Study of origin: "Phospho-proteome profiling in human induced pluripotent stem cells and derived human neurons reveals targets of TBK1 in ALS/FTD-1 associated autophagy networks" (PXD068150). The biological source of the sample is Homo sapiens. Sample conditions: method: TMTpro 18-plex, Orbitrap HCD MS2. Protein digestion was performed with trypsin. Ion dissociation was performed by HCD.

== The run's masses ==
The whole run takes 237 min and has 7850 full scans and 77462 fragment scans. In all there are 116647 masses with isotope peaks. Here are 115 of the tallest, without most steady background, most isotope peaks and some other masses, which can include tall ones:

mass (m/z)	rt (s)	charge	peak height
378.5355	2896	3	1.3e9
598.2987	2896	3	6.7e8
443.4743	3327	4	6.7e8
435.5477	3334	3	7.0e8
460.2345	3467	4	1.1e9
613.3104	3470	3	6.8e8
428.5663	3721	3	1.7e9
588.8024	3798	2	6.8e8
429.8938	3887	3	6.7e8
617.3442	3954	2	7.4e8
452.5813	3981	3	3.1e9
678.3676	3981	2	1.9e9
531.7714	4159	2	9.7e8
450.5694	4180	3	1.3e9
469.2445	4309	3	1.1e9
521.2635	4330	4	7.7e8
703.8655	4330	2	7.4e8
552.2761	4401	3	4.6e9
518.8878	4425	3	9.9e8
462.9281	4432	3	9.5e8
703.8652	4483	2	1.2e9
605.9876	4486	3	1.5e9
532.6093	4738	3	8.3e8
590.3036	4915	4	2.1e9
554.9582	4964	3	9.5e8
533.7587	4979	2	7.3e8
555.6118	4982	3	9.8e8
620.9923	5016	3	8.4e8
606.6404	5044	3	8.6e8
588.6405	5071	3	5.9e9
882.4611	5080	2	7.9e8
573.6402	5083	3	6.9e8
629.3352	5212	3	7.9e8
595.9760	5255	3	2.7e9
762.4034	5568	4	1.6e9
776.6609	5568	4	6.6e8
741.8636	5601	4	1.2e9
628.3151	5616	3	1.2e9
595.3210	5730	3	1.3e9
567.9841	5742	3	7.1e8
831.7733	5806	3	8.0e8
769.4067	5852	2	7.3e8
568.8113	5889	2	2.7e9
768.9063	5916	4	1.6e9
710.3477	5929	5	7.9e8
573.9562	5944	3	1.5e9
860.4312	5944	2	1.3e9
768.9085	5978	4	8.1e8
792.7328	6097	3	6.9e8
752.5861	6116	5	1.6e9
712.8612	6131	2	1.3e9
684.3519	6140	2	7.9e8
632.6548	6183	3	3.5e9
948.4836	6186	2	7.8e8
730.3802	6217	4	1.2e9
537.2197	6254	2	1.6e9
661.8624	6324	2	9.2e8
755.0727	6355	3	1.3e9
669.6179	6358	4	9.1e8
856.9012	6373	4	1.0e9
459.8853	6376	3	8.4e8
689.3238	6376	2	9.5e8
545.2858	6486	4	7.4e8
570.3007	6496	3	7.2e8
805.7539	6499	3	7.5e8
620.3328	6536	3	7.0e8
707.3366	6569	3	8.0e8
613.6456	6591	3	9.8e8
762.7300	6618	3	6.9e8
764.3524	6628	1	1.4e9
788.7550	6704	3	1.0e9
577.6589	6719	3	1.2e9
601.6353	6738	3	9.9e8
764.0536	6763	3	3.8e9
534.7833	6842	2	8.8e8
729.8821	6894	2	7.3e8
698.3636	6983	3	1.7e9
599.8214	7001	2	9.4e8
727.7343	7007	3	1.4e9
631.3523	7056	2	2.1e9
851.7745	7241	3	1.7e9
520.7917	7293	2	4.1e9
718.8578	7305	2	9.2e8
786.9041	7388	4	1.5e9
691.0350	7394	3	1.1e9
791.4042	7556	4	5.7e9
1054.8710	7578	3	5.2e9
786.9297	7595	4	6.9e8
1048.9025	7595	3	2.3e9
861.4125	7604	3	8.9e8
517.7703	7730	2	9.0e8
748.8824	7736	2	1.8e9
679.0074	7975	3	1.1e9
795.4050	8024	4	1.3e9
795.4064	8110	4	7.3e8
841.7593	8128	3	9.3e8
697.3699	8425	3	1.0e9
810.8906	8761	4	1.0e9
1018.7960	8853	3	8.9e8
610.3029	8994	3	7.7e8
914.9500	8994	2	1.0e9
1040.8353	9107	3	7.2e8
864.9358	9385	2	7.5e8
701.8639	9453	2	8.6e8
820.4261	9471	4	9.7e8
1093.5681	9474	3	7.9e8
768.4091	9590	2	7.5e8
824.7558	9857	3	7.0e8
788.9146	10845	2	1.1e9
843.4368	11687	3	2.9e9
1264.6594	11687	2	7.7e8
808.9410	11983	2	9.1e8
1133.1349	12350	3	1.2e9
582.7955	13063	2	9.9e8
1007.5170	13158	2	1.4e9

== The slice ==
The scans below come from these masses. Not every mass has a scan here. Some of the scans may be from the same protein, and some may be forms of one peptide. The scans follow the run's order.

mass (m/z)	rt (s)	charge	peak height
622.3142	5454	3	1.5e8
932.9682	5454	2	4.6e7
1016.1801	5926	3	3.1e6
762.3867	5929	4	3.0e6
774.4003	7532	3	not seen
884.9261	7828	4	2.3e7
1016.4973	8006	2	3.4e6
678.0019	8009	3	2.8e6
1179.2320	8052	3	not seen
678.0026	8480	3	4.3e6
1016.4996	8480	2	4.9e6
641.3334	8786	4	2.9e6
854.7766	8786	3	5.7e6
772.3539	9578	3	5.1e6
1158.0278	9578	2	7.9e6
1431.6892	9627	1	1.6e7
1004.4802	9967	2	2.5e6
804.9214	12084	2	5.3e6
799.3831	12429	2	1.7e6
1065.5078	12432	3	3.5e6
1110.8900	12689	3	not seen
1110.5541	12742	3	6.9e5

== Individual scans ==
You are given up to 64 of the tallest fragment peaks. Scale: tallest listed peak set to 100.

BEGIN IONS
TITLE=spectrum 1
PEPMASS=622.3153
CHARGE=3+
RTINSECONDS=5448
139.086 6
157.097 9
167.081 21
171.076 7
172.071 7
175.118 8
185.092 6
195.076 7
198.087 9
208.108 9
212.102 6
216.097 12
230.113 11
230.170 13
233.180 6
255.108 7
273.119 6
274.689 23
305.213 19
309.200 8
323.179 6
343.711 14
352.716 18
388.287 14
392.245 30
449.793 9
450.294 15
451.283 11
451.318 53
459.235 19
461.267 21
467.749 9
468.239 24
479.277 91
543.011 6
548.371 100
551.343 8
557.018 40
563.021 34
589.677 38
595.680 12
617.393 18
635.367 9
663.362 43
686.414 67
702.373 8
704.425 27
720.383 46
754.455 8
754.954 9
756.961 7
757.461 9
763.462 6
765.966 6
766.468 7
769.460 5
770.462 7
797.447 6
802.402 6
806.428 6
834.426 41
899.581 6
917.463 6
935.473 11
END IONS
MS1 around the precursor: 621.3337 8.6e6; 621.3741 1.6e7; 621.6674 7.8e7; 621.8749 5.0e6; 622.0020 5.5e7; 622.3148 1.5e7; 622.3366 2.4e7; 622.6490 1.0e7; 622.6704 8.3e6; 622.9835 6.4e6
Peptide candidates:
1. (tmtpro)-SSPSGNTQSS(ph)PK(tmtpro)	secure, 98%
Assigned peaks:
  157.097 internal SP-CO
  167.081 internal SP-H2O
  172.071 internal GN
  185.092 internal SP
  198.087 internal NT-H2O
  212.102 internal TQ-H2O
  216.097 internal NT
  230.113 internal TQ
  255.108 internal GNT-H2O
  273.119 internal GNT
  274.689 y2++
  305.213 whole tag
  309.200 y3-H3PO4++
  352.716 y4-H3PO4++
  392.245 b1
  451.283 a2
  451.318 y1
  461.267 b2-H2O
  479.277 b2
  548.371 y2
  617.393 y3-H3PO4
  635.367 a4
  663.362 b4
  702.373 b5-H2O
  704.425 y4-H3PO4
  720.383 b5
  802.402 y4
  806.428 a6
  834.426 b6
  917.463 b7-H2O
  935.473 b7

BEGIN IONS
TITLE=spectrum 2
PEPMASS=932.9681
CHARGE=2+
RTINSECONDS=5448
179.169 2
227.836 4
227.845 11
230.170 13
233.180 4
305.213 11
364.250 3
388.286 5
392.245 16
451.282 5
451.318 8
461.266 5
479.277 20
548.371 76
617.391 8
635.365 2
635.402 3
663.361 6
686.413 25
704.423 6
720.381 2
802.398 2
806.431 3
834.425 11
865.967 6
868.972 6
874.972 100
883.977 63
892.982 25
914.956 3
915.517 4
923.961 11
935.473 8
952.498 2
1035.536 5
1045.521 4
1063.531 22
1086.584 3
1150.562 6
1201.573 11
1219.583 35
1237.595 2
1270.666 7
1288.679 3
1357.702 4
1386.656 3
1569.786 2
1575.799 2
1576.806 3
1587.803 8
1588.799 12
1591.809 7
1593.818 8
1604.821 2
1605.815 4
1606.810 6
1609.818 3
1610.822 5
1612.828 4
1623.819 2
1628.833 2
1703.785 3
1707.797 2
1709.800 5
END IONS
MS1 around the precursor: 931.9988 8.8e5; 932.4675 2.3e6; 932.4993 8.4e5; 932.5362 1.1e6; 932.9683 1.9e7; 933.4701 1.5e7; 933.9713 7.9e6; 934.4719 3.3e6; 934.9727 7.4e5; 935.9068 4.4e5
The same neutral mass as scan 1, in a different charge state and at about the same time. Shared peaks include scan 1's b2, b4, b5, b6, b7, y1, y2 and y4.
Peptide candidates:
1. (tmtpro)-SSPSGNTQSS(ph)PK(tmtpro)	probable, 95%
Assigned peaks:
  305.213 whole tag
  364.250 a1
  392.245 b1
  451.282 a2
  451.318 y1
  461.266 b2-H2O
  479.277 b2
  548.371 y2
  617.391 y3-H3PO4
  635.365 a4
  663.361 b4
  704.423 y4-H3PO4
  720.381 b5
  802.398 y4
  806.431 a6
  834.425 b6
  883.977 p-H3PO4++
  923.961 p-H2O++
  935.473 b7
  1035.536 a8
  1045.521 b8-H2O
  1063.531 b8
  1150.562 b9
  1219.583 b10-H3PO4
  1288.679 y10-H3PO4
  1386.656 y10

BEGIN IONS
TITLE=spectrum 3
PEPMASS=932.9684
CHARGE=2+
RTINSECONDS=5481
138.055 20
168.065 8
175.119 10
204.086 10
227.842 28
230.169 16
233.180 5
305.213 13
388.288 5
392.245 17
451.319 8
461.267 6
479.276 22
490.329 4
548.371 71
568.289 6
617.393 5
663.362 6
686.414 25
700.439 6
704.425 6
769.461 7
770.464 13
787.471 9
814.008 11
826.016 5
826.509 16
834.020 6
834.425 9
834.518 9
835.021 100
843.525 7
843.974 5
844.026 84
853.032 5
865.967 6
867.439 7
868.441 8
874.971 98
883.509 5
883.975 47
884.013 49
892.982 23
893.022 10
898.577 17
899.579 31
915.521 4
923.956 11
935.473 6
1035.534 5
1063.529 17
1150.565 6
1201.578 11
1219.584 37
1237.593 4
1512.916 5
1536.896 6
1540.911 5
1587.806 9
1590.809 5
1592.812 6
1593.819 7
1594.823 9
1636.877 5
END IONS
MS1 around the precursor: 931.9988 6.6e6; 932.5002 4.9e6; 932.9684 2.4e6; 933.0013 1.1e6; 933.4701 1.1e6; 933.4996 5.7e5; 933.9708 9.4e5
Same precursor as scan 2. The peaks in common include that scan's b2, b4, b6, b7, b8, b9, y1 and y2.
Peptide candidates:
1. (tmtpro)-SSPSGNTQSS(ph)PK(tmtpro)	secure, 99%
Assigned peaks:
  305.213 whole tag
  392.245 b1
  451.319 y1
  461.267 b2-H2O
  479.276 b2
  548.371 y2
  617.393 y3-H3PO4
  663.362 b4
  704.425 y4-H3PO4
  834.425 b6
  883.975 p-H3PO4++
  923.956 p-H2O++
  935.473 b7
  1035.534 a8
  1063.529 b8
  1150.565 b9
  1219.584 b10-H3PO4

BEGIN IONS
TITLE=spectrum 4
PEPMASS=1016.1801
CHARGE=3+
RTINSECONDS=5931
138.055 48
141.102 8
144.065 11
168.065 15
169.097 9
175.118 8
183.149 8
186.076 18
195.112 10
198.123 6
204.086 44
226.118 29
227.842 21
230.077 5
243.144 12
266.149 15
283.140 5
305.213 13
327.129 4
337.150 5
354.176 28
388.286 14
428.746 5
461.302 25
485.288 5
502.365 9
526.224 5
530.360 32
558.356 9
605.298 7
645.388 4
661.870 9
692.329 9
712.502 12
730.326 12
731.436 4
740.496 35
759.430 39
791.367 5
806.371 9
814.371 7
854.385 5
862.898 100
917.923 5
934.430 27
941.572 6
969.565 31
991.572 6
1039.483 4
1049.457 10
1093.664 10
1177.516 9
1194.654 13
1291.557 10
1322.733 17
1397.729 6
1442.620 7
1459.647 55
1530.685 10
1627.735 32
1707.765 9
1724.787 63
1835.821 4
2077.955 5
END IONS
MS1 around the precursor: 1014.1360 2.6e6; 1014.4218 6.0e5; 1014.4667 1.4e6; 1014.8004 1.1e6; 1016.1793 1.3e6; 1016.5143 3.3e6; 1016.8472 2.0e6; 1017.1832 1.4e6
Peptide candidates:
1. NDPK(tmtpro)PLPQQPPAPANQDQNSSQNTR	secure, 99%
Assigned peaks:
  141.102 internal PA-CO
  169.097 internal PA
  175.118 y1
  195.112 internal PP
  198.123 internal PQ-CO
  226.118 internal PQ
  230.077 b2
  266.149 internal PPA
  283.140 internal PAN
  305.213 whole tag
  327.129 b3
  354.176 internal PQQ
  428.746 b5++
  485.288 b6++
  502.365 internal PK(tmtpro)-CO
  526.224 internal PANQD
  530.360 internal PK(tmtpro)
  605.298 y5
  645.388 internal DPK(tmtpro)
  661.870 b9++
  692.329 y6
  730.326 y13++
  731.436 a4
  740.496 internal PK(tmtpro)PL
  759.430 b4
  806.371 y7
  814.371 y15++
  854.385 y16-NH3++
  862.898 y16++
  917.923 y17-H2O++
  934.430 y8
  941.572 a6
  969.565 b6
  1039.483 y19++
  1049.457 y9
  1177.516 y10
  1291.557 y11
  1322.733 b9
  1442.620 y13-NH3
  1459.647 y13
  1530.685 y14
  1627.735 y15
  1707.765 y16-NH3
  1724.787 y16
  1835.821 y17-NH3
  2077.955 y19

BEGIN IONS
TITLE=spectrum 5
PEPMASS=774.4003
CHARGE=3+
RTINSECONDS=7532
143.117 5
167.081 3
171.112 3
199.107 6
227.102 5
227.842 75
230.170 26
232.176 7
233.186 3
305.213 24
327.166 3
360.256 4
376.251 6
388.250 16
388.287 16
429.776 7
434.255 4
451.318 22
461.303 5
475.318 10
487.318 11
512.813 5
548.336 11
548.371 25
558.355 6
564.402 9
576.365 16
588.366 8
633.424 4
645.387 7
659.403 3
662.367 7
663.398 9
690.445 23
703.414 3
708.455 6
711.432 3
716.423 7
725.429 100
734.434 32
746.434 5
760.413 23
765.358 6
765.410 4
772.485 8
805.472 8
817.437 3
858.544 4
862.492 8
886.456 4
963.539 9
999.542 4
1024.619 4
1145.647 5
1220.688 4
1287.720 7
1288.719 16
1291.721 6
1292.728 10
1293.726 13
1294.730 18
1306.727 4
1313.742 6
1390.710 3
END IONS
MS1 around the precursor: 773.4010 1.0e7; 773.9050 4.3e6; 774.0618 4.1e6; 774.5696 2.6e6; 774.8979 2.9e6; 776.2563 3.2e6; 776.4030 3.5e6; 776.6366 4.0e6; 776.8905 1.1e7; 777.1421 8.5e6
Peptide candidates:
1. (tmtpro)-AVTPVSQGSNSSS(ph)ADPK(tmtpro) as its M+1 isotope	outside chance, 25%
2. (tmtpro)-AVTPVS(ph)QGSNSSSADPK(tmtpro) as its M+1 isotope	outside chance, 20%
3. (tmtpro)-AVTPVSQGSNSS(ph)SADPK(tmtpro) as its M+1 isotope	outside chance, 15%
4. (tmtpro)-AVTPVSQGSNS(ph)SSADPK(tmtpro) as its M+1 isotope	outside chance, 15%
Assigned peaks for the first candidate:
  305.213 whole tag
  376.251 b1
  451.318 y1
  475.318 b2
  548.371 y2
  558.355 b3-H2O
  576.365 b3
  645.387 y3-H2O
  663.398 y3
  716.423 y4-H2O
  734.434 y4
  772.485 b5

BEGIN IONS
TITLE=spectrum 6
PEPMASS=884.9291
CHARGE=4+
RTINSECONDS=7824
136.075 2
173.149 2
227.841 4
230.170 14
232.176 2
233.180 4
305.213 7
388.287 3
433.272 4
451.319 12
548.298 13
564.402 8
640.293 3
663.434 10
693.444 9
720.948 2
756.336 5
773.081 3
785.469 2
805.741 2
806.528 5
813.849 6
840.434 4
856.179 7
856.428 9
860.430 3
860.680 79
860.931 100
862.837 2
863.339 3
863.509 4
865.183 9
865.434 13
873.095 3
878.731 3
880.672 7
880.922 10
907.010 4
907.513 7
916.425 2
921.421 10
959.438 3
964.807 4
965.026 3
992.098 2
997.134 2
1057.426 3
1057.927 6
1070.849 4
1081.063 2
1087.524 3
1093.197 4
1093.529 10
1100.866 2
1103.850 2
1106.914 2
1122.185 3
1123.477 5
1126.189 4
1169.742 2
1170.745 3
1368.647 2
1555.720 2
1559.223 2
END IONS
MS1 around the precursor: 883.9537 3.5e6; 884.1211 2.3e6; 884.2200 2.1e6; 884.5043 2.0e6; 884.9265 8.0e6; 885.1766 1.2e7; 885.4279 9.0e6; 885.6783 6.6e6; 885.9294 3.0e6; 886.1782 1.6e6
Peptide candidates:
1. (tmtpro)-QN(deam)GS(ph)NDSDRYSDNEEDSK(tmtpro)IELK(tmtpro)	probable, 90%
Assigned peaks:
  136.075 Imm-Y
  305.213 whole tag
  433.272 b1
  451.319 y1
  548.298 b2
  564.402 y2
  663.434 y6++
  693.444 y3
  720.948 y7++
  756.336 b11-H3PO4++
  785.469 y8++
  806.528 y4
  813.849 b12-H3PO4++
  860.430 p-H3PO4++++
  862.837 b12++
  863.339 b12++ isotope
  880.672 p-NH3++++
  880.922 p-NH3++++ isotope
  907.010 y10++
  907.513 y10++ isotope
  997.134 y20+++
  1057.426 b16-H3PO4++
  1057.927 b16-H3PO4++ isotope
  1081.063 y13-NH3++

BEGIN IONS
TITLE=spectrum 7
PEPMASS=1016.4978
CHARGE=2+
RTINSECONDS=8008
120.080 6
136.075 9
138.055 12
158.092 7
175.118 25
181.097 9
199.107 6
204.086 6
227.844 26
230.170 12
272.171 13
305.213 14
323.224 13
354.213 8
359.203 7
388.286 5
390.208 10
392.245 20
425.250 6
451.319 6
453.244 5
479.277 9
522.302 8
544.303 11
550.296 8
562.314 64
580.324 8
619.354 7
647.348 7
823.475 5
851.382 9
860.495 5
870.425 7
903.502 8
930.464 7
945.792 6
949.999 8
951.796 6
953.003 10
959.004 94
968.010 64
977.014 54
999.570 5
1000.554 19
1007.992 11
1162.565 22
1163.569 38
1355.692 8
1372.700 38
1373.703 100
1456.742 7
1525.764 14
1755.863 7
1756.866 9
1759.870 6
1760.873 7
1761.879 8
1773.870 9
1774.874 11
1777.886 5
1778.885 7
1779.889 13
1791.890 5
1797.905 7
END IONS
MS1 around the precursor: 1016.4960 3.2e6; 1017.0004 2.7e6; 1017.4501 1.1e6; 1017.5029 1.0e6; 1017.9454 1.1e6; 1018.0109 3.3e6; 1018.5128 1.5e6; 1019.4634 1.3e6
Peptide candidates:
1. (tmtpro)-SST(ph)PLPTISSSAENTR	secure, 98%
Assigned peaks:
  158.092 y1-NH3
  175.118 y1
  305.213 whole tag
  390.208 y3
  392.245 b1
  479.277 b2
  562.314 b3-H3PO4
  851.382 y8
  870.425 b5
  1007.992 p-NH3++
  1162.565 y11
  1372.700 y13

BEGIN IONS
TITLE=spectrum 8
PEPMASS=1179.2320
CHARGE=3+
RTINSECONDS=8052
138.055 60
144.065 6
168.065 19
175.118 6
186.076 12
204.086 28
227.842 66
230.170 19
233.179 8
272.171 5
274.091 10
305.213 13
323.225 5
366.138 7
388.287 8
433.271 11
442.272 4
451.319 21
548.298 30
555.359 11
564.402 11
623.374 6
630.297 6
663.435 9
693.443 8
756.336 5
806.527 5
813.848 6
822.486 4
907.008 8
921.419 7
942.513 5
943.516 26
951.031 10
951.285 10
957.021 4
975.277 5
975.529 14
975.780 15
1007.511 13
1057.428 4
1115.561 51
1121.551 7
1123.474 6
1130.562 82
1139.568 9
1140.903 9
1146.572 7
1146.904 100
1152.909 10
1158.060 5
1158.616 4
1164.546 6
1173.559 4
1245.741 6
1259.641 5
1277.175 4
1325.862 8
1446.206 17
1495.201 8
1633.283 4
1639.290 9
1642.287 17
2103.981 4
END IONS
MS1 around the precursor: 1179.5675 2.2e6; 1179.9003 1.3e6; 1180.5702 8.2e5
Peptide candidates:
1. (tmtpro)-QNGSNDS(ph)DRYSDNEEDSK(tmtpro)IELK(tmtpro)	uncertain, 50%
2. (tmtpro)-QNGSNDSDRYS(ph)DNEEDSK(tmtpro)IELK(tmtpro)	outside chance, 30%
3. (tmtpro)-QNGS(ph)NDSDRYSDNEEDSK(tmtpro)IELK(tmtpro)	outside chance, 5%
Assigned peaks for the first candidate:
  305.213 whole tag
  433.271 b1
  451.319 y1
  564.402 y2
  663.435 y6++
  693.443 y3
  806.527 y4
  907.008 y10++
  1146.572 p-H3PO4+++
  1158.616 y14-H2O++
  1173.559 p-NH3+++
  1259.641 y16-H3PO4++
  1325.862 y6
  1446.206 y20-H3PO4++
  1495.201 y20++

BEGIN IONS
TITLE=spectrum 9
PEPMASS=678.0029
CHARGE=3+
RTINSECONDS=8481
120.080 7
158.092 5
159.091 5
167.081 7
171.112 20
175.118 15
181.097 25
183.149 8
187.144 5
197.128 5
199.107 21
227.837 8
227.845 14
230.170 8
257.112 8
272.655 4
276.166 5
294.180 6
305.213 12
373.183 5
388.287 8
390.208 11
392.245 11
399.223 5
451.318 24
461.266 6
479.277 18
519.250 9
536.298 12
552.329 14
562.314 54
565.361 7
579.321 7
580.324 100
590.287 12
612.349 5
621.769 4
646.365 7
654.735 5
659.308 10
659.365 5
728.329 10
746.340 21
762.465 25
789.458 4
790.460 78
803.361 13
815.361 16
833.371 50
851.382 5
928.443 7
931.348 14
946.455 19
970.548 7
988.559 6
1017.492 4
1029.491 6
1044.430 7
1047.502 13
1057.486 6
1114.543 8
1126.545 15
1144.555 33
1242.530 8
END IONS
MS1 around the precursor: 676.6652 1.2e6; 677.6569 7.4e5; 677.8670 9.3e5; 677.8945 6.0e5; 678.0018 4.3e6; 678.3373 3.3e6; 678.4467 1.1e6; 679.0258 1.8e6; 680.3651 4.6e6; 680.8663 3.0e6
The same neutral mass as scan 7, at another charge, but 8 min later. A modification may sit on another residue here, which would move the fragments between the two sites. Shared peaks include that scan's b1, b2, y1 and y3.
Peptide candidates:
1. (tmtpro)-SSTPLPTISSS(ph)AENTR	probable, 95%
2. (tmtpro)-SSTPLPTISS(ph)SAENTR	outside chance, 5%
Assigned peaks for the first candidate:
  158.092 y1-NH3
  171.112 internal TP-CO
  175.118 y1
  181.097 internal TP-H2O
  199.107 internal TP
  276.166 y2
  305.213 whole tag
  373.183 y3-NH3
  390.208 y3
  392.245 b1
  399.223 internal STPL
  461.266 b2-H2O
  479.277 b2
  519.250 y4
  552.329 a3
  562.314 b3-H2O
  580.324 b3
  590.287 y5
  621.769 y11++
  659.308 y6-H3PO4
  659.365 b4-H2O
  746.340 y7-H3PO4
  762.465 a5
  790.460 b5
  833.371 y8-H3PO4
  931.348 y8
  946.455 y9-H3PO4
  970.548 b7-H2O
  988.559 b7
  1044.430 y9
  1047.502 y10-H3PO4
  1144.555 y11-H3PO4
  1242.530 y11

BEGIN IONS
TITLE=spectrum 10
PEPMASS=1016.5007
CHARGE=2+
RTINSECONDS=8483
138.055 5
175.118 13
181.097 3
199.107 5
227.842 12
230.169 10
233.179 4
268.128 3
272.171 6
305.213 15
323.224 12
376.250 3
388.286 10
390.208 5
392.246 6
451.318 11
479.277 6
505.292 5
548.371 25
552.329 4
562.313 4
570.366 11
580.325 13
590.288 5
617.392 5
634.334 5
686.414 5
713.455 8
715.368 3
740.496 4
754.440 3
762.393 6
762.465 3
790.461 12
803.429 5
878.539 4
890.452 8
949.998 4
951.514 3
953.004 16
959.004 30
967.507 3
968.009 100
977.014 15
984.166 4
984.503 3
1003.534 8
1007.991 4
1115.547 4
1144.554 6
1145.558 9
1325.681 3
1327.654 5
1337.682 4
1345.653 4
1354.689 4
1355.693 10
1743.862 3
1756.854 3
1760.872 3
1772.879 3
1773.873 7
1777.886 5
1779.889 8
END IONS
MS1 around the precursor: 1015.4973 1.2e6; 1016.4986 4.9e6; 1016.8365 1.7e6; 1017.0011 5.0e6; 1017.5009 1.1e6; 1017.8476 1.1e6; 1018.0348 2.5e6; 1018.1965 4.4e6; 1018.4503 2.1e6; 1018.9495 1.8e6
Peptide candidates:
1. (tmtpro)-SSTPLPTIS(ph)SSAENTR	outside chance, 30%
2. (tmtpro)-SSTPLPTISSS(ph)AENTR	outside chance, 25%
3. (tmtpro)-SSTPLPTISS(ph)SAENTR	outside chance, 20%
4. (tmtpro)-SSTPLPT(ph)ISSSAENTR	outside chance, 20%
Assigned peaks for the first candidate:
  175.118 y1
  305.213 whole tag
  390.208 y3
  392.246 b1
  479.277 b2
  552.329 a3
  562.313 b3-H2O
  580.325 b3
  590.288 y5
  762.465 a5
  790.461 b5
  967.507 p-H3PO4++
  1007.991 p-NH3++
  1144.554 y11-H3PO4
  1145.558 y11-H3PO4 isotope
  1354.689 y13-H3PO4

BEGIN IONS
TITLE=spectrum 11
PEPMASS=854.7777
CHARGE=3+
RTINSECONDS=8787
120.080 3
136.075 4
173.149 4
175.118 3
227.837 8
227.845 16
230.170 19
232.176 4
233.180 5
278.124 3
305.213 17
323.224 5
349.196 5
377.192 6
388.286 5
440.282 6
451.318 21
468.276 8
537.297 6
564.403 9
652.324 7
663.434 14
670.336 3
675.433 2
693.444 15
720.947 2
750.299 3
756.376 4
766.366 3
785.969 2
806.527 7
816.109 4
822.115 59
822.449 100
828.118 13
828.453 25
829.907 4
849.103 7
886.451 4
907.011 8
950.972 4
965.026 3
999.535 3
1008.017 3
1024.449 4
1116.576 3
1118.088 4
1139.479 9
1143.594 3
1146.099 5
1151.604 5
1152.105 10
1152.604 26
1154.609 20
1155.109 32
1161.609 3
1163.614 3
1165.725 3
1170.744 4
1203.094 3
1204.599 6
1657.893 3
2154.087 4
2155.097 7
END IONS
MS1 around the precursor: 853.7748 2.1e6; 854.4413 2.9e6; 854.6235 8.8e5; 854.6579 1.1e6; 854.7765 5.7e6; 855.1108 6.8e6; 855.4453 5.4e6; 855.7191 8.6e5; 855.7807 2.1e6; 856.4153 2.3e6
Against scan 6, the neutral mass is about 974.38 Da lighter. The peaks in common include that scan's y1, y2, y3, y4, y6++, y7++ and y10++.
Peptide candidates:
1. (tmtpro)-YS(ph)DNEEDSK(tmtpro)IELK(tmtpro)	secure, 99%
Assigned peaks:
  136.075 Imm-Y
  305.213 whole tag
  440.282 a1
  451.318 y1
  468.276 b1
  537.297 b2-H3PO4
  564.403 y2
  652.324 b3-H3PO4
  663.434 y6++
  675.433 y3-H2O
  693.444 y3
  720.947 y7++
  750.299 b3
  766.366 b4-H3PO4
  806.527 y4
  822.115 p-H3PO4+++
  822.449 p-H3PO4+++ isotope
  829.907 b9-H3PO4++
  849.103 p-NH3+++
  886.451 b10-H3PO4++
  907.011 y10++
  950.972 b11-H3PO4++
  1024.449 b6-H3PO4
  1139.479 b7-H3PO4

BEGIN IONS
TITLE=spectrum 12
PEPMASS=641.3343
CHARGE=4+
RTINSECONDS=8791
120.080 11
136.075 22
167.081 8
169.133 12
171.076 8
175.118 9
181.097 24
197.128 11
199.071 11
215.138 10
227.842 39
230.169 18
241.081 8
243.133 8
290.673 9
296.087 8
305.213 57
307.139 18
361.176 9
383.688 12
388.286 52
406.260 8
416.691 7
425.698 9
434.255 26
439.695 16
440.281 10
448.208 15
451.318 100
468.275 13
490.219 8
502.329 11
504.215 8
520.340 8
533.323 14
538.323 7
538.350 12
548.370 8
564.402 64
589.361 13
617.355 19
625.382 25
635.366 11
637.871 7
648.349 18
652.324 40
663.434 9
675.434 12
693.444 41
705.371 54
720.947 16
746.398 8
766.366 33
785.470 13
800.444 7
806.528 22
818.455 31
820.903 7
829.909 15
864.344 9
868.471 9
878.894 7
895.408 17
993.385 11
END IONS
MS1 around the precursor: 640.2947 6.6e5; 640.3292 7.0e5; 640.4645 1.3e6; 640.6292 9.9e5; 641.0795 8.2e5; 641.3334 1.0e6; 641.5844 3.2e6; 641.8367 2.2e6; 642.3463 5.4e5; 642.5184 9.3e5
Same neutral mass as scan 11, at another charge and at about the same time. Shared peaks include that scan's b1, y1, y2, y3, y4, y6++ and y7++.
Peptide candidates:
1. (tmtpro)-YS(ph)DNEEDSK(tmtpro)IELK(tmtpro)	secure, 99%
Assigned peaks:
  136.075 Imm-Y
  305.213 whole tag
  440.281 a1
  451.318 y1
  468.275 b1
  564.402 y2
  617.355 internal DSK(tmtpro)-H2O
  635.366 internal DSK(tmtpro)
  652.324 b3-H3PO4
  663.434 y6++
  675.434 y3-H2O
  693.444 y3
  720.947 y7++
  766.366 b4-H3PO4
  785.470 y8++
  806.528 y4
  829.909 b9-H3PO4++
  864.344 b4
  878.894 b9++
  895.408 b5-H3PO4
  993.385 b5

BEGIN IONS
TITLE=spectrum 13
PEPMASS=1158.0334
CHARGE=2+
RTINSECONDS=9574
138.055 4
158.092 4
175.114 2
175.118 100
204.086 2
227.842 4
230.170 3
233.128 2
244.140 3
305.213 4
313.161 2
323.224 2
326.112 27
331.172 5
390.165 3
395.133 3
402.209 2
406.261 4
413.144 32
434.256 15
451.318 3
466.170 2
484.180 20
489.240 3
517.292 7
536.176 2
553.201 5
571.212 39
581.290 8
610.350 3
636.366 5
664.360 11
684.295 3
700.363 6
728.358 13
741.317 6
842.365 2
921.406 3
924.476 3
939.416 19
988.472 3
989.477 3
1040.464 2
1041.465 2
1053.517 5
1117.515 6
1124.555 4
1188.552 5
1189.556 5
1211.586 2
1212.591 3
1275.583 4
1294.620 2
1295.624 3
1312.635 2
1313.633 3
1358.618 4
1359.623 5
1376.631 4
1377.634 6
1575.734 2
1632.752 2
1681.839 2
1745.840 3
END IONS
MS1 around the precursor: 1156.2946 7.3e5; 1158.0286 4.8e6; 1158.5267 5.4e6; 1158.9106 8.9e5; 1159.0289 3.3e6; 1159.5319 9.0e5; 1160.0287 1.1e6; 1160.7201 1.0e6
Peptide candidates:
1. (tmtpro)-EM(ox)FPYEASTPTGISASC(triox)R	probable, 90%
Assigned peaks:
  158.092 y1-NH3
  175.118 y1
  305.213 whole tag
  326.112 y2
  390.165 internal PYE
  395.133 y3-H2O
  406.261 a1
  413.144 y3
  434.256 b1
  466.170 y4-H2O
  484.180 y4
  517.292 b2-CH4SO
  553.201 y5-H2O
  571.212 y5
  581.290 b2
  664.360 b3-CH4SO
  684.295 y6
  700.363 a3
  728.358 b3
  741.317 y7
  842.365 y8
  921.406 y9-H2O
  924.476 b5-CH4SO
  939.416 y9
  988.472 b5
  989.477 b5 isotope
  1040.464 y10
  1041.465 y10 isotope
  1053.517 b6-CH4SO
  1117.515 b6
  1124.555 b7-CH4SO
  1188.552 b7
  1189.556 b7 isotope
  1211.586 b8-CH4SO
  1212.591 b8-CH4SO isotope
  1275.583 b8
  1312.635 b9-CH4SO
  1358.618 b9-H2O
  1359.623 b9-H2O isotope
  1376.631 b9
  1377.634 b9 isotope

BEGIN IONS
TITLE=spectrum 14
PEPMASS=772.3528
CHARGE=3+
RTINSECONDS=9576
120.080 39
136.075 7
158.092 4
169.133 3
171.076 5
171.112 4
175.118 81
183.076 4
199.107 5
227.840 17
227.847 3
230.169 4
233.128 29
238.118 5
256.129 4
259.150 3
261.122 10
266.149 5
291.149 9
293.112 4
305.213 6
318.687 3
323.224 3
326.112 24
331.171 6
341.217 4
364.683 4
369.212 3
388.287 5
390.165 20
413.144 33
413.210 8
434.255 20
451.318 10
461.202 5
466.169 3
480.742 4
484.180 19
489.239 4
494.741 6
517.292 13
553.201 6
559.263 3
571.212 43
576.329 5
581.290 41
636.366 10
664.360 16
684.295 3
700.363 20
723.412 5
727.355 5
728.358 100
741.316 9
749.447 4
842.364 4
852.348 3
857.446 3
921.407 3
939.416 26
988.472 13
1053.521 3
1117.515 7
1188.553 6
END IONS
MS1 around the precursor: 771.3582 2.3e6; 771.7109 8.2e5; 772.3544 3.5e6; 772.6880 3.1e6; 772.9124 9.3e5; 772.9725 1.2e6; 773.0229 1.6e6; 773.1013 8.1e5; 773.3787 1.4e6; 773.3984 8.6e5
The same neutral mass as scan 13, in a different charge state and at about the same time. Shared peaks include that scan's y2, y3, y4, y5, y6, y7, y8 and y9.
Peptide candidates:
1. (tmtpro)-EM(ox)FPYEASTPTGISASC(triox)R	probable, 90%
Assigned peaks:
  120.080 Imm-F
  136.075 Imm-Y
  158.092 y1-NH3
  171.112 internal GI
  175.118 y1
  199.107 internal TP
  233.128 internal PY-CO
  238.118 internal PTG-H2O
  256.129 internal PTG
  261.122 internal PY
  293.112 internal YE
  305.213 whole tag
  326.112 y2
  369.212 internal PTGI
  390.165 internal PYE
  413.144 y3
  434.255 b1
  461.202 y9-H2O++
  466.169 y4-H2O
  484.180 y4
  517.292 b2-CH4SO
  553.201 y5-H2O
  571.212 y5
  581.290 b2
  664.360 b3-CH4SO
  684.295 y6
  700.363 a3
  728.358 b3
  741.316 y7
  842.364 y8
  921.407 y9-H2O
  939.416 y9
  988.472 b5
  1053.521 b6-CH4SO
  1117.515 b6
  1188.553 b7

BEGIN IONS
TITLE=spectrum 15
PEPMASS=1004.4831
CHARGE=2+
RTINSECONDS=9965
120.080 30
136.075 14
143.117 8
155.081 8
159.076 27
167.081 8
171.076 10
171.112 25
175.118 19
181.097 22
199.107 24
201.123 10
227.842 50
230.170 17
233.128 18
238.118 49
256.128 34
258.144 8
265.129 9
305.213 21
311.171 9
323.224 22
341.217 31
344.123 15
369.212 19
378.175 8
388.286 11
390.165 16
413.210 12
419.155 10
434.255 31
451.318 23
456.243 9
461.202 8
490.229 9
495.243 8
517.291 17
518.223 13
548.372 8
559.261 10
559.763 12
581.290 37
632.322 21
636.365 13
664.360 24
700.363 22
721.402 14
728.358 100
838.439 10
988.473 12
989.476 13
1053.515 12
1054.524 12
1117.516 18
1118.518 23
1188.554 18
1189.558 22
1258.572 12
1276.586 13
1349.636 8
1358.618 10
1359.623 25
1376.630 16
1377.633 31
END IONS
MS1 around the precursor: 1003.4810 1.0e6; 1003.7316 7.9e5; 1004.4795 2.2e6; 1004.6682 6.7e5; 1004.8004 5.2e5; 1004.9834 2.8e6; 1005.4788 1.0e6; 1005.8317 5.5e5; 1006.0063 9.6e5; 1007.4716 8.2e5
Relative to scan 14, this peptide measures about 307.08 Da lighter. Shared peaks include scan 14's b1, b2, b3, b5, b6 and b7. Moved by the same mass: that scan's y9 to 632.322 (y7 here).
Peptide candidates:
1. (tmtpro)-EM(ox)FPYEASTPTGISAS	probable, 85%
Assigned peaks:
  120.080 Imm-F
  136.075 Imm-Y
  159.076 y2-H2O
  238.118 internal PTG-H2O
  256.128 internal PTG
  258.144 internal GIS
  305.213 whole tag
  369.212 internal PTGI
  390.165 internal PYE
  434.255 b1
  456.243 internal PTGIS
  461.202 internal PYEA
  517.291 b2-CH4SO
  581.290 b2
  632.322 y7
  664.360 b3-CH4SO
  700.363 a3
  728.358 b3
  988.473 b5
  989.476 b5 isotope
  1053.515 b6-CH4SO
  1054.524 b6-CH4SO isotope
  1117.516 b6
  1118.518 b6 isotope
  1188.554 b7
  1189.558 b7 isotope
  1358.618 b9-H2O
  1376.630 b9

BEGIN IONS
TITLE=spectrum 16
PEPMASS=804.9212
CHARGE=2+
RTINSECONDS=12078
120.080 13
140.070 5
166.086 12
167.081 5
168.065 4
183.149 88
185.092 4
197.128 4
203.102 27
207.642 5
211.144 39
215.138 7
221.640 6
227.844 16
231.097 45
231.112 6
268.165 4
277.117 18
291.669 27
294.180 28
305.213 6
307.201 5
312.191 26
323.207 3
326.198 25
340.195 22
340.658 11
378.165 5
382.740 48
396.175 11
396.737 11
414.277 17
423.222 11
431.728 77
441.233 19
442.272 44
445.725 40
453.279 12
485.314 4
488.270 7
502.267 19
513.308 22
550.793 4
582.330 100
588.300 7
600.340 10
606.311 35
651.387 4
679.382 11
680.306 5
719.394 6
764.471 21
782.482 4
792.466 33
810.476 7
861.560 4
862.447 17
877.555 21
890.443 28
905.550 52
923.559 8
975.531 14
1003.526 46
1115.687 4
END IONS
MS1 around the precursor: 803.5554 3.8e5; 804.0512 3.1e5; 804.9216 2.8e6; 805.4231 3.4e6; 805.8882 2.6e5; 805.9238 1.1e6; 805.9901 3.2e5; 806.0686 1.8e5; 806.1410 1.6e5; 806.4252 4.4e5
Peptide candidates:
1. (tmtpro)-HAS(ph)PILPITEF	secure, 99%
Assigned peaks:
  120.080 Imm-F
  166.086 y1
  183.149 internal PI-CO
  197.128 internal IT-H2O
  203.102 internal TE-CO
  211.144 internal PI
  215.138 internal IT
  231.097 internal TE
  277.117 y2-H2O
  294.180 internal PIT-H2O
  305.213 whole tag
  312.191 internal PIT
  378.165 y3-H2O
  396.175 y3
  396.737 b5-H3PO4++
  414.277 a1
  441.233 internal PITE
  442.272 b1
  445.725 b5++
  453.279 b6-H3PO4++
  485.314 a2
  502.267 b6++
  513.308 b2
  550.793 b7++
  582.330 b3-H3PO4
  588.300 y5-H2O
  606.311 y5
  679.382 b4-H3PO4
  680.306 b3
  719.394 y6
  792.466 b5-H3PO4
  862.447 a5
  890.443 b5
  905.550 b6-H3PO4
  975.531 a6
  1003.526 b6
  1115.687 b8-H3PO4

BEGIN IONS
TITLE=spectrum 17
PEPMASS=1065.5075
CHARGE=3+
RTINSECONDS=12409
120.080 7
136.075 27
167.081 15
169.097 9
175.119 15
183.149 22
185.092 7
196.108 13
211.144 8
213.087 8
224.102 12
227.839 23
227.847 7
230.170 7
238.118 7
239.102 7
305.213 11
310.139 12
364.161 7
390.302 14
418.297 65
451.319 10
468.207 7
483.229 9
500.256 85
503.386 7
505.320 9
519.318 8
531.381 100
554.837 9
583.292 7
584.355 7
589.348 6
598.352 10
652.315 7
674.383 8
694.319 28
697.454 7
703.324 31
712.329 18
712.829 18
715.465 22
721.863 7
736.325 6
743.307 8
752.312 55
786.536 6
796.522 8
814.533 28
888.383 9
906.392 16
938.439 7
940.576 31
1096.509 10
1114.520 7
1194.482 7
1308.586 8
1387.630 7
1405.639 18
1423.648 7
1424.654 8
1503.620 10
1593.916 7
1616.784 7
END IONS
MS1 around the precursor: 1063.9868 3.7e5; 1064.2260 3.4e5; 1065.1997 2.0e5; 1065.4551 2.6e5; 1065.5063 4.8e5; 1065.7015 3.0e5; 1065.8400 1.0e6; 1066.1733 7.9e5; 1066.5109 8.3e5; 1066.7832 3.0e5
Peptide candidates:
1. (tmtpro)-LIPSVGS(ph)PASSTPLPPDGTGPNST(ph)PNNR	probable, 85%
Assigned peaks:
  167.081 internal PS-H2O
  169.097 internal PA
  175.119 y1
  183.149 internal IP-CO
  185.092 internal PS
  211.144 internal IP
  213.087 internal PD
  305.213 whole tag
  310.139 internal PPD
  390.302 a1
  418.297 b1
  468.207 internal PPDGT
  483.229 y4-NH3
  500.256 y4
  503.386 a2
  531.381 b2
  583.292 y5-H3PO4
  697.454 b4-H2O
  703.324 y14-H3PO4++
  715.465 b4
  743.307 y14-H2O++
  752.312 y14++
  786.536 a5
  796.522 b5-H2O
  814.533 b5
  938.439 y9-H3PO4
  940.576 b7-H3PO4
  1096.509 y11-H3PO4
  1194.482 y11
  1308.586 y13-H3PO4
  1405.639 y14-H3PO4
  1503.620 y14
  1593.916 b14-H3PO4

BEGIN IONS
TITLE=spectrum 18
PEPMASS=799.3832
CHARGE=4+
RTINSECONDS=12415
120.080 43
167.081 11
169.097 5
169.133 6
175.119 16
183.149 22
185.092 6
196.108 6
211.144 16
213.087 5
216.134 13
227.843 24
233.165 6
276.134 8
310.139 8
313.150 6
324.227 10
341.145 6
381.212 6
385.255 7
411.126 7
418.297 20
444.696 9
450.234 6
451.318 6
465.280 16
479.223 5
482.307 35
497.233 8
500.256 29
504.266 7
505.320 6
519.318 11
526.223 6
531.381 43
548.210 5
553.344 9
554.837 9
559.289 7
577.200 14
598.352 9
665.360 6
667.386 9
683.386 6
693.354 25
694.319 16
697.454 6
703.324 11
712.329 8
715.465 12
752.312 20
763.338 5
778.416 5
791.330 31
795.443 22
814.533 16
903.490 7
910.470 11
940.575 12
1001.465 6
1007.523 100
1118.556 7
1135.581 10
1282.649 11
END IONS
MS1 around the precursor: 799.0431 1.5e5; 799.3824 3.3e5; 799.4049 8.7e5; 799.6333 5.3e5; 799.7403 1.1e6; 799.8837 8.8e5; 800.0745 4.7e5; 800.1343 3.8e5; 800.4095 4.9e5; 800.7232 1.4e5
Peptide candidates:
1. (tmtpro)-LIPSVGS(ph)PASSTPLPPDGTGPNST(ph)PNNR	uncertain, 45%
2. (tmtpro)-LIPSVGS(ph)PASSTPLPPDGT(ph)GPNSTPNNR	outside chance, 15%
3. (tmtpro)-LIPSVGS(ph)PASSTPLPPDGTGPNS(ph)TPNNR	outside chance, 15%
4. (tmtpro)-LIPSVGS(ph)PASST(ph)PLPPDGTGPNSTPNNR	outside chance, 10%
Assigned peaks for the first candidate:
  175.119 y1
  310.139 internal PPD
  313.150 internal GTGP
  411.126 internal SVGS(ph)
  418.297 b1
  500.256 y4
  531.381 b2
  577.200 internal PNST(ph)P
  697.454 b4-H2O
  703.324 y14-H3PO4++
  715.465 b4
  752.312 y14++
  814.533 b5
  940.575 b7-H3PO4

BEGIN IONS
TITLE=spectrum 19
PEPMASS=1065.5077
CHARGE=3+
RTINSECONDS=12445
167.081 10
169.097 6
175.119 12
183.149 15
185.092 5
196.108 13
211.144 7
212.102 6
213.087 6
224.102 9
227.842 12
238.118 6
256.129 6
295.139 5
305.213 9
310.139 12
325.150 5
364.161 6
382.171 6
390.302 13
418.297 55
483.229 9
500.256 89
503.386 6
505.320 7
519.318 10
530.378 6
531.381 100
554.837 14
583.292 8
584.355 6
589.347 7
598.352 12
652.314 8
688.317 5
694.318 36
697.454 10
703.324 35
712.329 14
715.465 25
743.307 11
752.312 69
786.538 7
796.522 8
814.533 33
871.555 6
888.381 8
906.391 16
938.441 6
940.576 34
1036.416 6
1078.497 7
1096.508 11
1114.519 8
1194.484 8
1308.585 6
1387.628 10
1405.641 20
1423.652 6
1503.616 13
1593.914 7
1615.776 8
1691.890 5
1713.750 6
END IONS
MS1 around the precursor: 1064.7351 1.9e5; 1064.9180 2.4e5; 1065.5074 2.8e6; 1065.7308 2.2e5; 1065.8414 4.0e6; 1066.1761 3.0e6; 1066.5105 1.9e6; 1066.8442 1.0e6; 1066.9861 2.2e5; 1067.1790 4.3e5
The same precursor as scan 17. Shared peaks include that scan's b2, b4, b5, y1, y4, y11, y14 and y14++.
Peptide candidates:
1. (tmtpro)-LIPSVGS(ph)PASSTPLPPDGTGPNST(ph)PNNR	probable, 95%
Assigned peaks:
  167.081 internal PS-H2O
  169.097 internal PA
  175.119 y1
  183.149 internal IP-CO
  185.092 internal PS
  211.144 internal IP
  212.102 internal PN
  213.087 internal PD
  238.118 internal PAS-H2O
  256.129 internal PAS
  305.213 whole tag
  310.139 internal PPD
  390.302 a1
  418.297 b1
  483.229 y4-NH3
  500.256 y4
  503.386 a2
  531.381 b2
  583.292 y5-H3PO4
  697.454 b4-H2O
  703.324 y14-H3PO4++
  715.465 b4
  743.307 y14-H2O++
  752.312 y14++
  786.538 a5
  796.522 b5-H2O
  814.533 b5
  871.555 b6
  938.441 y9-H3PO4
  940.576 b7-H3PO4
  1036.416 y9
  1096.508 y11-H3PO4
  1194.484 y11
  1308.585 y13-H3PO4
  1405.641 y14-H3PO4
  1503.616 y14
  1593.914 b14-H3PO4
  1615.776 y16-H3PO4
  1691.890 b14
  1713.750 y16

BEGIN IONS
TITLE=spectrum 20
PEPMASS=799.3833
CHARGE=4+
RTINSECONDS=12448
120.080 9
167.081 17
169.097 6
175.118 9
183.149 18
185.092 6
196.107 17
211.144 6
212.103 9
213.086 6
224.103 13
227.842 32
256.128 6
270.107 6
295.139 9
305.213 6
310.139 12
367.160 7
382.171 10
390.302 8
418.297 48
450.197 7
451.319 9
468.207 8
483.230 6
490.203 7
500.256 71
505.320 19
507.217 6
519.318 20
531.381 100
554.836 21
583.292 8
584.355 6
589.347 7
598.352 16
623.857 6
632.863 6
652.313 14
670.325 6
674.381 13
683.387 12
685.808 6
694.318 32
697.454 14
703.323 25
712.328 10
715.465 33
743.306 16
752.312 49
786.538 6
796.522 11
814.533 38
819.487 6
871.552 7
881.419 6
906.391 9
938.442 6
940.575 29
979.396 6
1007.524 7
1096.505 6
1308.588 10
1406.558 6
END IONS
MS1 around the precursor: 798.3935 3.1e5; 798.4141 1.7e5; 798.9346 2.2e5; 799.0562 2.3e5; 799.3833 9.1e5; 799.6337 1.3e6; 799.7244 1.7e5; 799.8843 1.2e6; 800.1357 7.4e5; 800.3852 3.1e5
The same neutral mass as scan 19, at another charge and at about the same time. Shared peaks include that scan's b1, b2, b4, b5, b6, y1, y4 and y14++.
Peptide candidates:
1. (tmtpro)-LIPSVGS(ph)PASSTPLPPDGTGPNST(ph)PNNR	probable, 95%
Assigned peaks:
  167.081 internal PS-H2O
  169.097 internal PA
  175.118 y1
  183.149 internal IP-CO
  185.092 internal PS
  211.144 internal IP
  212.103 internal PN
  213.086 internal PD
  256.128 internal PAS
  270.107 internal PDG
  305.213 whole tag
  310.139 internal PPD
  367.160 internal PPDG
  390.302 a1
  418.297 b1
  468.207 internal PPDGT
  483.230 y4-NH3
  490.203 y8++
  500.256 y4
  531.381 b2
  583.292 y5-H3PO4
  670.325 y6-H3PO4
  697.454 b4-H2O
  703.323 y14-H3PO4++
  715.465 b4
  743.306 y14-H2O++
  752.312 y14++
  786.538 a5
  796.522 b5-H2O
  814.533 b5
  871.552 b6
  881.419 y8-H3PO4
  938.442 y9-H3PO4
  940.575 b7-H3PO4
  979.396 y8
  1096.505 y11-H3PO4
  1308.588 y13-H3PO4
  1406.558 y13

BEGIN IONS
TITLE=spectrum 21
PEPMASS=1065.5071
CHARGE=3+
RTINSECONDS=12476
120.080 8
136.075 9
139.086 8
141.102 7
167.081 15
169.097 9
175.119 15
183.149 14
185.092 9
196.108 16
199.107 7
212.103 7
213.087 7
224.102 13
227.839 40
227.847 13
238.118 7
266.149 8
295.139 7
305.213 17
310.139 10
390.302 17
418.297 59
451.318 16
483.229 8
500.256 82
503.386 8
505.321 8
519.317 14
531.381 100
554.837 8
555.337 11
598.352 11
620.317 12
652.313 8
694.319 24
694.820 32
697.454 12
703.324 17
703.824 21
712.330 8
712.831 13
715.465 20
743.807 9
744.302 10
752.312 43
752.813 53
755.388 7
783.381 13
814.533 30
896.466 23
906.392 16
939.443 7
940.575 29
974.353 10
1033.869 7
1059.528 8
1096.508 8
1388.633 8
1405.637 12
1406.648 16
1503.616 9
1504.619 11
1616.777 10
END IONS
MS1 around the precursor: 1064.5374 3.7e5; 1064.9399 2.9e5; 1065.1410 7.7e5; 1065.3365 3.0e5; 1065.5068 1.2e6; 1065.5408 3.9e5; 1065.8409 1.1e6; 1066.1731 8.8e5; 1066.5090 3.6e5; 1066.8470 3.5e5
Peptide candidates:
1. (tmtpro)-LIPSVGS(ph)PASSTPLPPDGTGPNST(ph)PNNR	uncertain, 45%
2. (tmtpro)-LIPSVGS(ph)PASSTPLPPDGT(ph)GPNSTPNNR	outside chance, 25%
3. (tmtpro)-LIPSVGS(ph)PASSTPLPPDGTGPNS(ph)TPNNR	outside chance, 15%
Assigned peaks for the first candidate:
  141.102 internal PA-CO
  167.081 internal PS-H2O
  169.097 internal PA
  175.119 y1
  185.092 internal PS
  199.107 internal TP
  212.103 internal PN
  213.087 internal PD
  305.213 whole tag
  310.139 internal PPD
  390.302 a1
  418.297 b1
  483.229 y4-NH3
  500.256 y4
  503.386 a2
  531.381 b2
  697.454 b4-H2O
  703.324 y14-H3PO4++
  703.824 y14-H3PO4++ isotope
  715.465 b4
  752.312 y14++
  752.813 y14++ isotope
  814.533 b5
  940.575 b7-H3PO4
  1096.508 y11-H3PO4
  1405.637 y14-H3PO4
  1406.648 y14-H3PO4 isotope
  1503.616 y14
  1504.619 y14 isotope

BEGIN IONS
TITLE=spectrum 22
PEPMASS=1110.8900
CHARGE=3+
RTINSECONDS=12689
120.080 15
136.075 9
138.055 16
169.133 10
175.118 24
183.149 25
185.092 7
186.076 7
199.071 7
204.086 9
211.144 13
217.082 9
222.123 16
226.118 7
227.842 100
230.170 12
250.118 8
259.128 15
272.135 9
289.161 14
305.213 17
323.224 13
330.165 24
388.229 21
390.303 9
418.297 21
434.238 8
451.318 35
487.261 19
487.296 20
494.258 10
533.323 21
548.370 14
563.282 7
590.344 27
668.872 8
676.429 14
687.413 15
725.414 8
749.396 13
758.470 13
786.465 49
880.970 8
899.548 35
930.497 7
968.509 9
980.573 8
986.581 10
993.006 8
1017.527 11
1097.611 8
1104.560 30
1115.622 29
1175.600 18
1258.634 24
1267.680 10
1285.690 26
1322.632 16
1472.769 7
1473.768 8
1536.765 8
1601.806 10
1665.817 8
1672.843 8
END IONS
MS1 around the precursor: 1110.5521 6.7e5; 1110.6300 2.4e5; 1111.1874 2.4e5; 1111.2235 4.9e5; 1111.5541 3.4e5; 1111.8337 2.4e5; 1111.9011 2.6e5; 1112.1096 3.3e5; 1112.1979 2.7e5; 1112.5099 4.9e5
Peptide candidates:
1. (tmtpro)-IDGPVISEST(ph)PIAETIM(ox)ASSNESLVVNR as its M+1 isotope	favoured, 70%
2. (tmtpro)-IDGPVISES(ph)TPIAETIM(ox)ASSNESLVVNR as its M+1 isotope	outside chance, 25%
Assigned peaks for the first candidate:
  175.118 y1
  183.149 internal PI-CO
  199.071 internal SE-H2O
  211.144 internal PI
  217.082 internal SE
  272.135 y2-NH3
  289.161 y2
  305.213 whole tag
  330.165 internal ISE
  388.229 y3
  390.303 a1
  418.297 b1
  487.296 y4
  533.323 b2
  590.344 b3
  758.470 a5
  786.465 b5
  899.548 b6
  930.497 y8
  986.581 b7
  1017.527 y9
  1097.611 b8-H2O
  1104.560 y10
  1115.622 b8
  1175.600 y11
  1258.634 y12-CH4SO
  1285.690 b10-H3PO4
  1322.632 y12
  1472.769 y14-CH4SO
  1473.768 y14-CH4SO isotope
  1536.765 y14
  1601.806 y15-CH4SO
  1665.817 y15
  1672.843 y16-CH4SO

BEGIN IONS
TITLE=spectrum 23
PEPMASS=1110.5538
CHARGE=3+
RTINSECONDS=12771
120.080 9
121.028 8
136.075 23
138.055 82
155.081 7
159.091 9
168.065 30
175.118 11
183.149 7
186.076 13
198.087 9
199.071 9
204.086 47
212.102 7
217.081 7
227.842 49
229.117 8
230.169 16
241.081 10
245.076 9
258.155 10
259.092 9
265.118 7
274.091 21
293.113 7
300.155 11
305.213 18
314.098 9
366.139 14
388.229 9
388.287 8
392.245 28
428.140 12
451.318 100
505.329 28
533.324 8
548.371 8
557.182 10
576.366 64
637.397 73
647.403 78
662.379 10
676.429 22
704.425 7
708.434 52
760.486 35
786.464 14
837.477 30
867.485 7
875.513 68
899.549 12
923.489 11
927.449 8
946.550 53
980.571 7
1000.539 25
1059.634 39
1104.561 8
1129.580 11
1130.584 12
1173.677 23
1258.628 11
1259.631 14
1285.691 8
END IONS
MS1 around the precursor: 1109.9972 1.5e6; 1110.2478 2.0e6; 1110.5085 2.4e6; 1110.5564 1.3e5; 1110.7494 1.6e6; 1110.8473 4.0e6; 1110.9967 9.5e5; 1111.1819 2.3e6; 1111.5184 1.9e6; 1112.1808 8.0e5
Peptide candidates:
1. (tmtpro)-IDGPVIS(ph)ESTPIAETIM(ox)ASSNESLVVNR	favoured, 70%
2. (tmtpro)-IDGPVISEST(ph)PIAETIM(ox)ASSNESLVVNR	outside chance, 10%
3. (tmtpro)-IDGPVISES(ph)TPIAETIM(ox)ASSNESLVVNR	outside chance, 10%
Assigned peaks for the first candidate:
  175.118 y1
  305.213 whole tag
  388.229 y3
  505.329 a2
  533.324 b2
  786.464 b5
  899.549 b6
  1104.561 y10
  1258.628 y12-CH4SO
  1259.631 y12-CH4SO isotope
  1285.691 b10-H3PO4

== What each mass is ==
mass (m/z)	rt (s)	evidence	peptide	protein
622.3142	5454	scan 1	(tmtpro)-SSPSGNTQSS(ph)PK(tmtpro)	BCL9
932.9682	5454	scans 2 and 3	(tmtpro)-SSPSGNTQSS(ph)PK(tmtpro)	BCL9
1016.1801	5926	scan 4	NDPK(tmtpro)PLPQQPPAPANQDQNSSQNTR	BCL9
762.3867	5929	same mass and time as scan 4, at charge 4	NDPK(tmtpro)PLPQQPPAPANQDQNSSQNTR	BCL9
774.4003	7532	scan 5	(tmtpro)-AVTPVSQGSNSSS(ph)ADPK(tmtpro) as its M+1 isotope (only a guess)	BCL9, if the peptide is right
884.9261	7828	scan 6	(tmtpro)-QN(deam)GS(ph)NDSDRYSDNEEDSK(tmtpro)IELK(tmtpro)	TMPO
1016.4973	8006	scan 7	(tmtpro)-SST(ph)PLPTISSSAENTR	TMPO
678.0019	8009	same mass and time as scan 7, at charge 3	(tmtpro)-SST(ph)PLPTISSSAENTR	TMPO
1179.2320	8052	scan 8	(tmtpro)-QNGSNDS(ph)DRYSDNEEDSK(tmtpro)IELK(tmtpro) (site uncertain)	TMPO
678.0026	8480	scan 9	(tmtpro)-SSTPLPTISSS(ph)AENTR (site uncertain)	TMPO
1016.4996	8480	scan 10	(tmtpro)-SSTPLPTIS(ph)SSAENTR (site uncertain)	TMPO
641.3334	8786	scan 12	(tmtpro)-YS(ph)DNEEDSK(tmtpro)IELK(tmtpro)	TMPO
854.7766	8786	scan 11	(tmtpro)-YS(ph)DNEEDSK(tmtpro)IELK(tmtpro)	TMPO
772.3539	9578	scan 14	(tmtpro)-EM(ox)FPYEASTPTGISASC(triox)R	TMPO
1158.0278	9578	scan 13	(tmtpro)-EM(ox)FPYEASTPTGISASC(triox)R	TMPO
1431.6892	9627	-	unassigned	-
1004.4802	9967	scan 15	(tmtpro)-EM(ox)FPYEASTPTGISAS	TMPO
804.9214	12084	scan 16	(tmtpro)-HAS(ph)PILPITEF	TMPO
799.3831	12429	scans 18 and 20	(tmtpro)-LIPSVGS(ph)PASSTPLPPDGTGPNST(ph)PNNR	BCL9
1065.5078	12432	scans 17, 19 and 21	(tmtpro)-LIPSVGS(ph)PASSTPLPPDGTGPNST(ph)PNNR	BCL9
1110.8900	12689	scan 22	(tmtpro)-IDGPVISEST(ph)PIAETIM(ox)ASSNESLVVNR as its M+1 isotope (site uncertain)	TMPO
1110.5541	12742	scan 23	(tmtpro)-IDGPVIS(ph)ESTPIAETIM(ox)ASSNESLVVNR (site uncertain)	TMPO

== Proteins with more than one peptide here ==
- Scans 1, 2, 3, 4, 17, 18, 19, 20 and 21: 3 peptides of B-cell CLL/lymphoma 9 protein (BCL9, O00512). These scans cover residues 10-21, 229-253 and 285-312 of its 1426 residues. Scan 5 may belong here too.
- Scans 6, 7, 8, 9, 10, 11, 12, 13, 14, 15, 16, 22 and 23: 7 peptides of Lamina-associated polypeptide 2, isoforms beta/gamma (TMPO, P42167). These scans cover residues 158-195, 270-297, 304-314 and 347-364 of its 454 residues.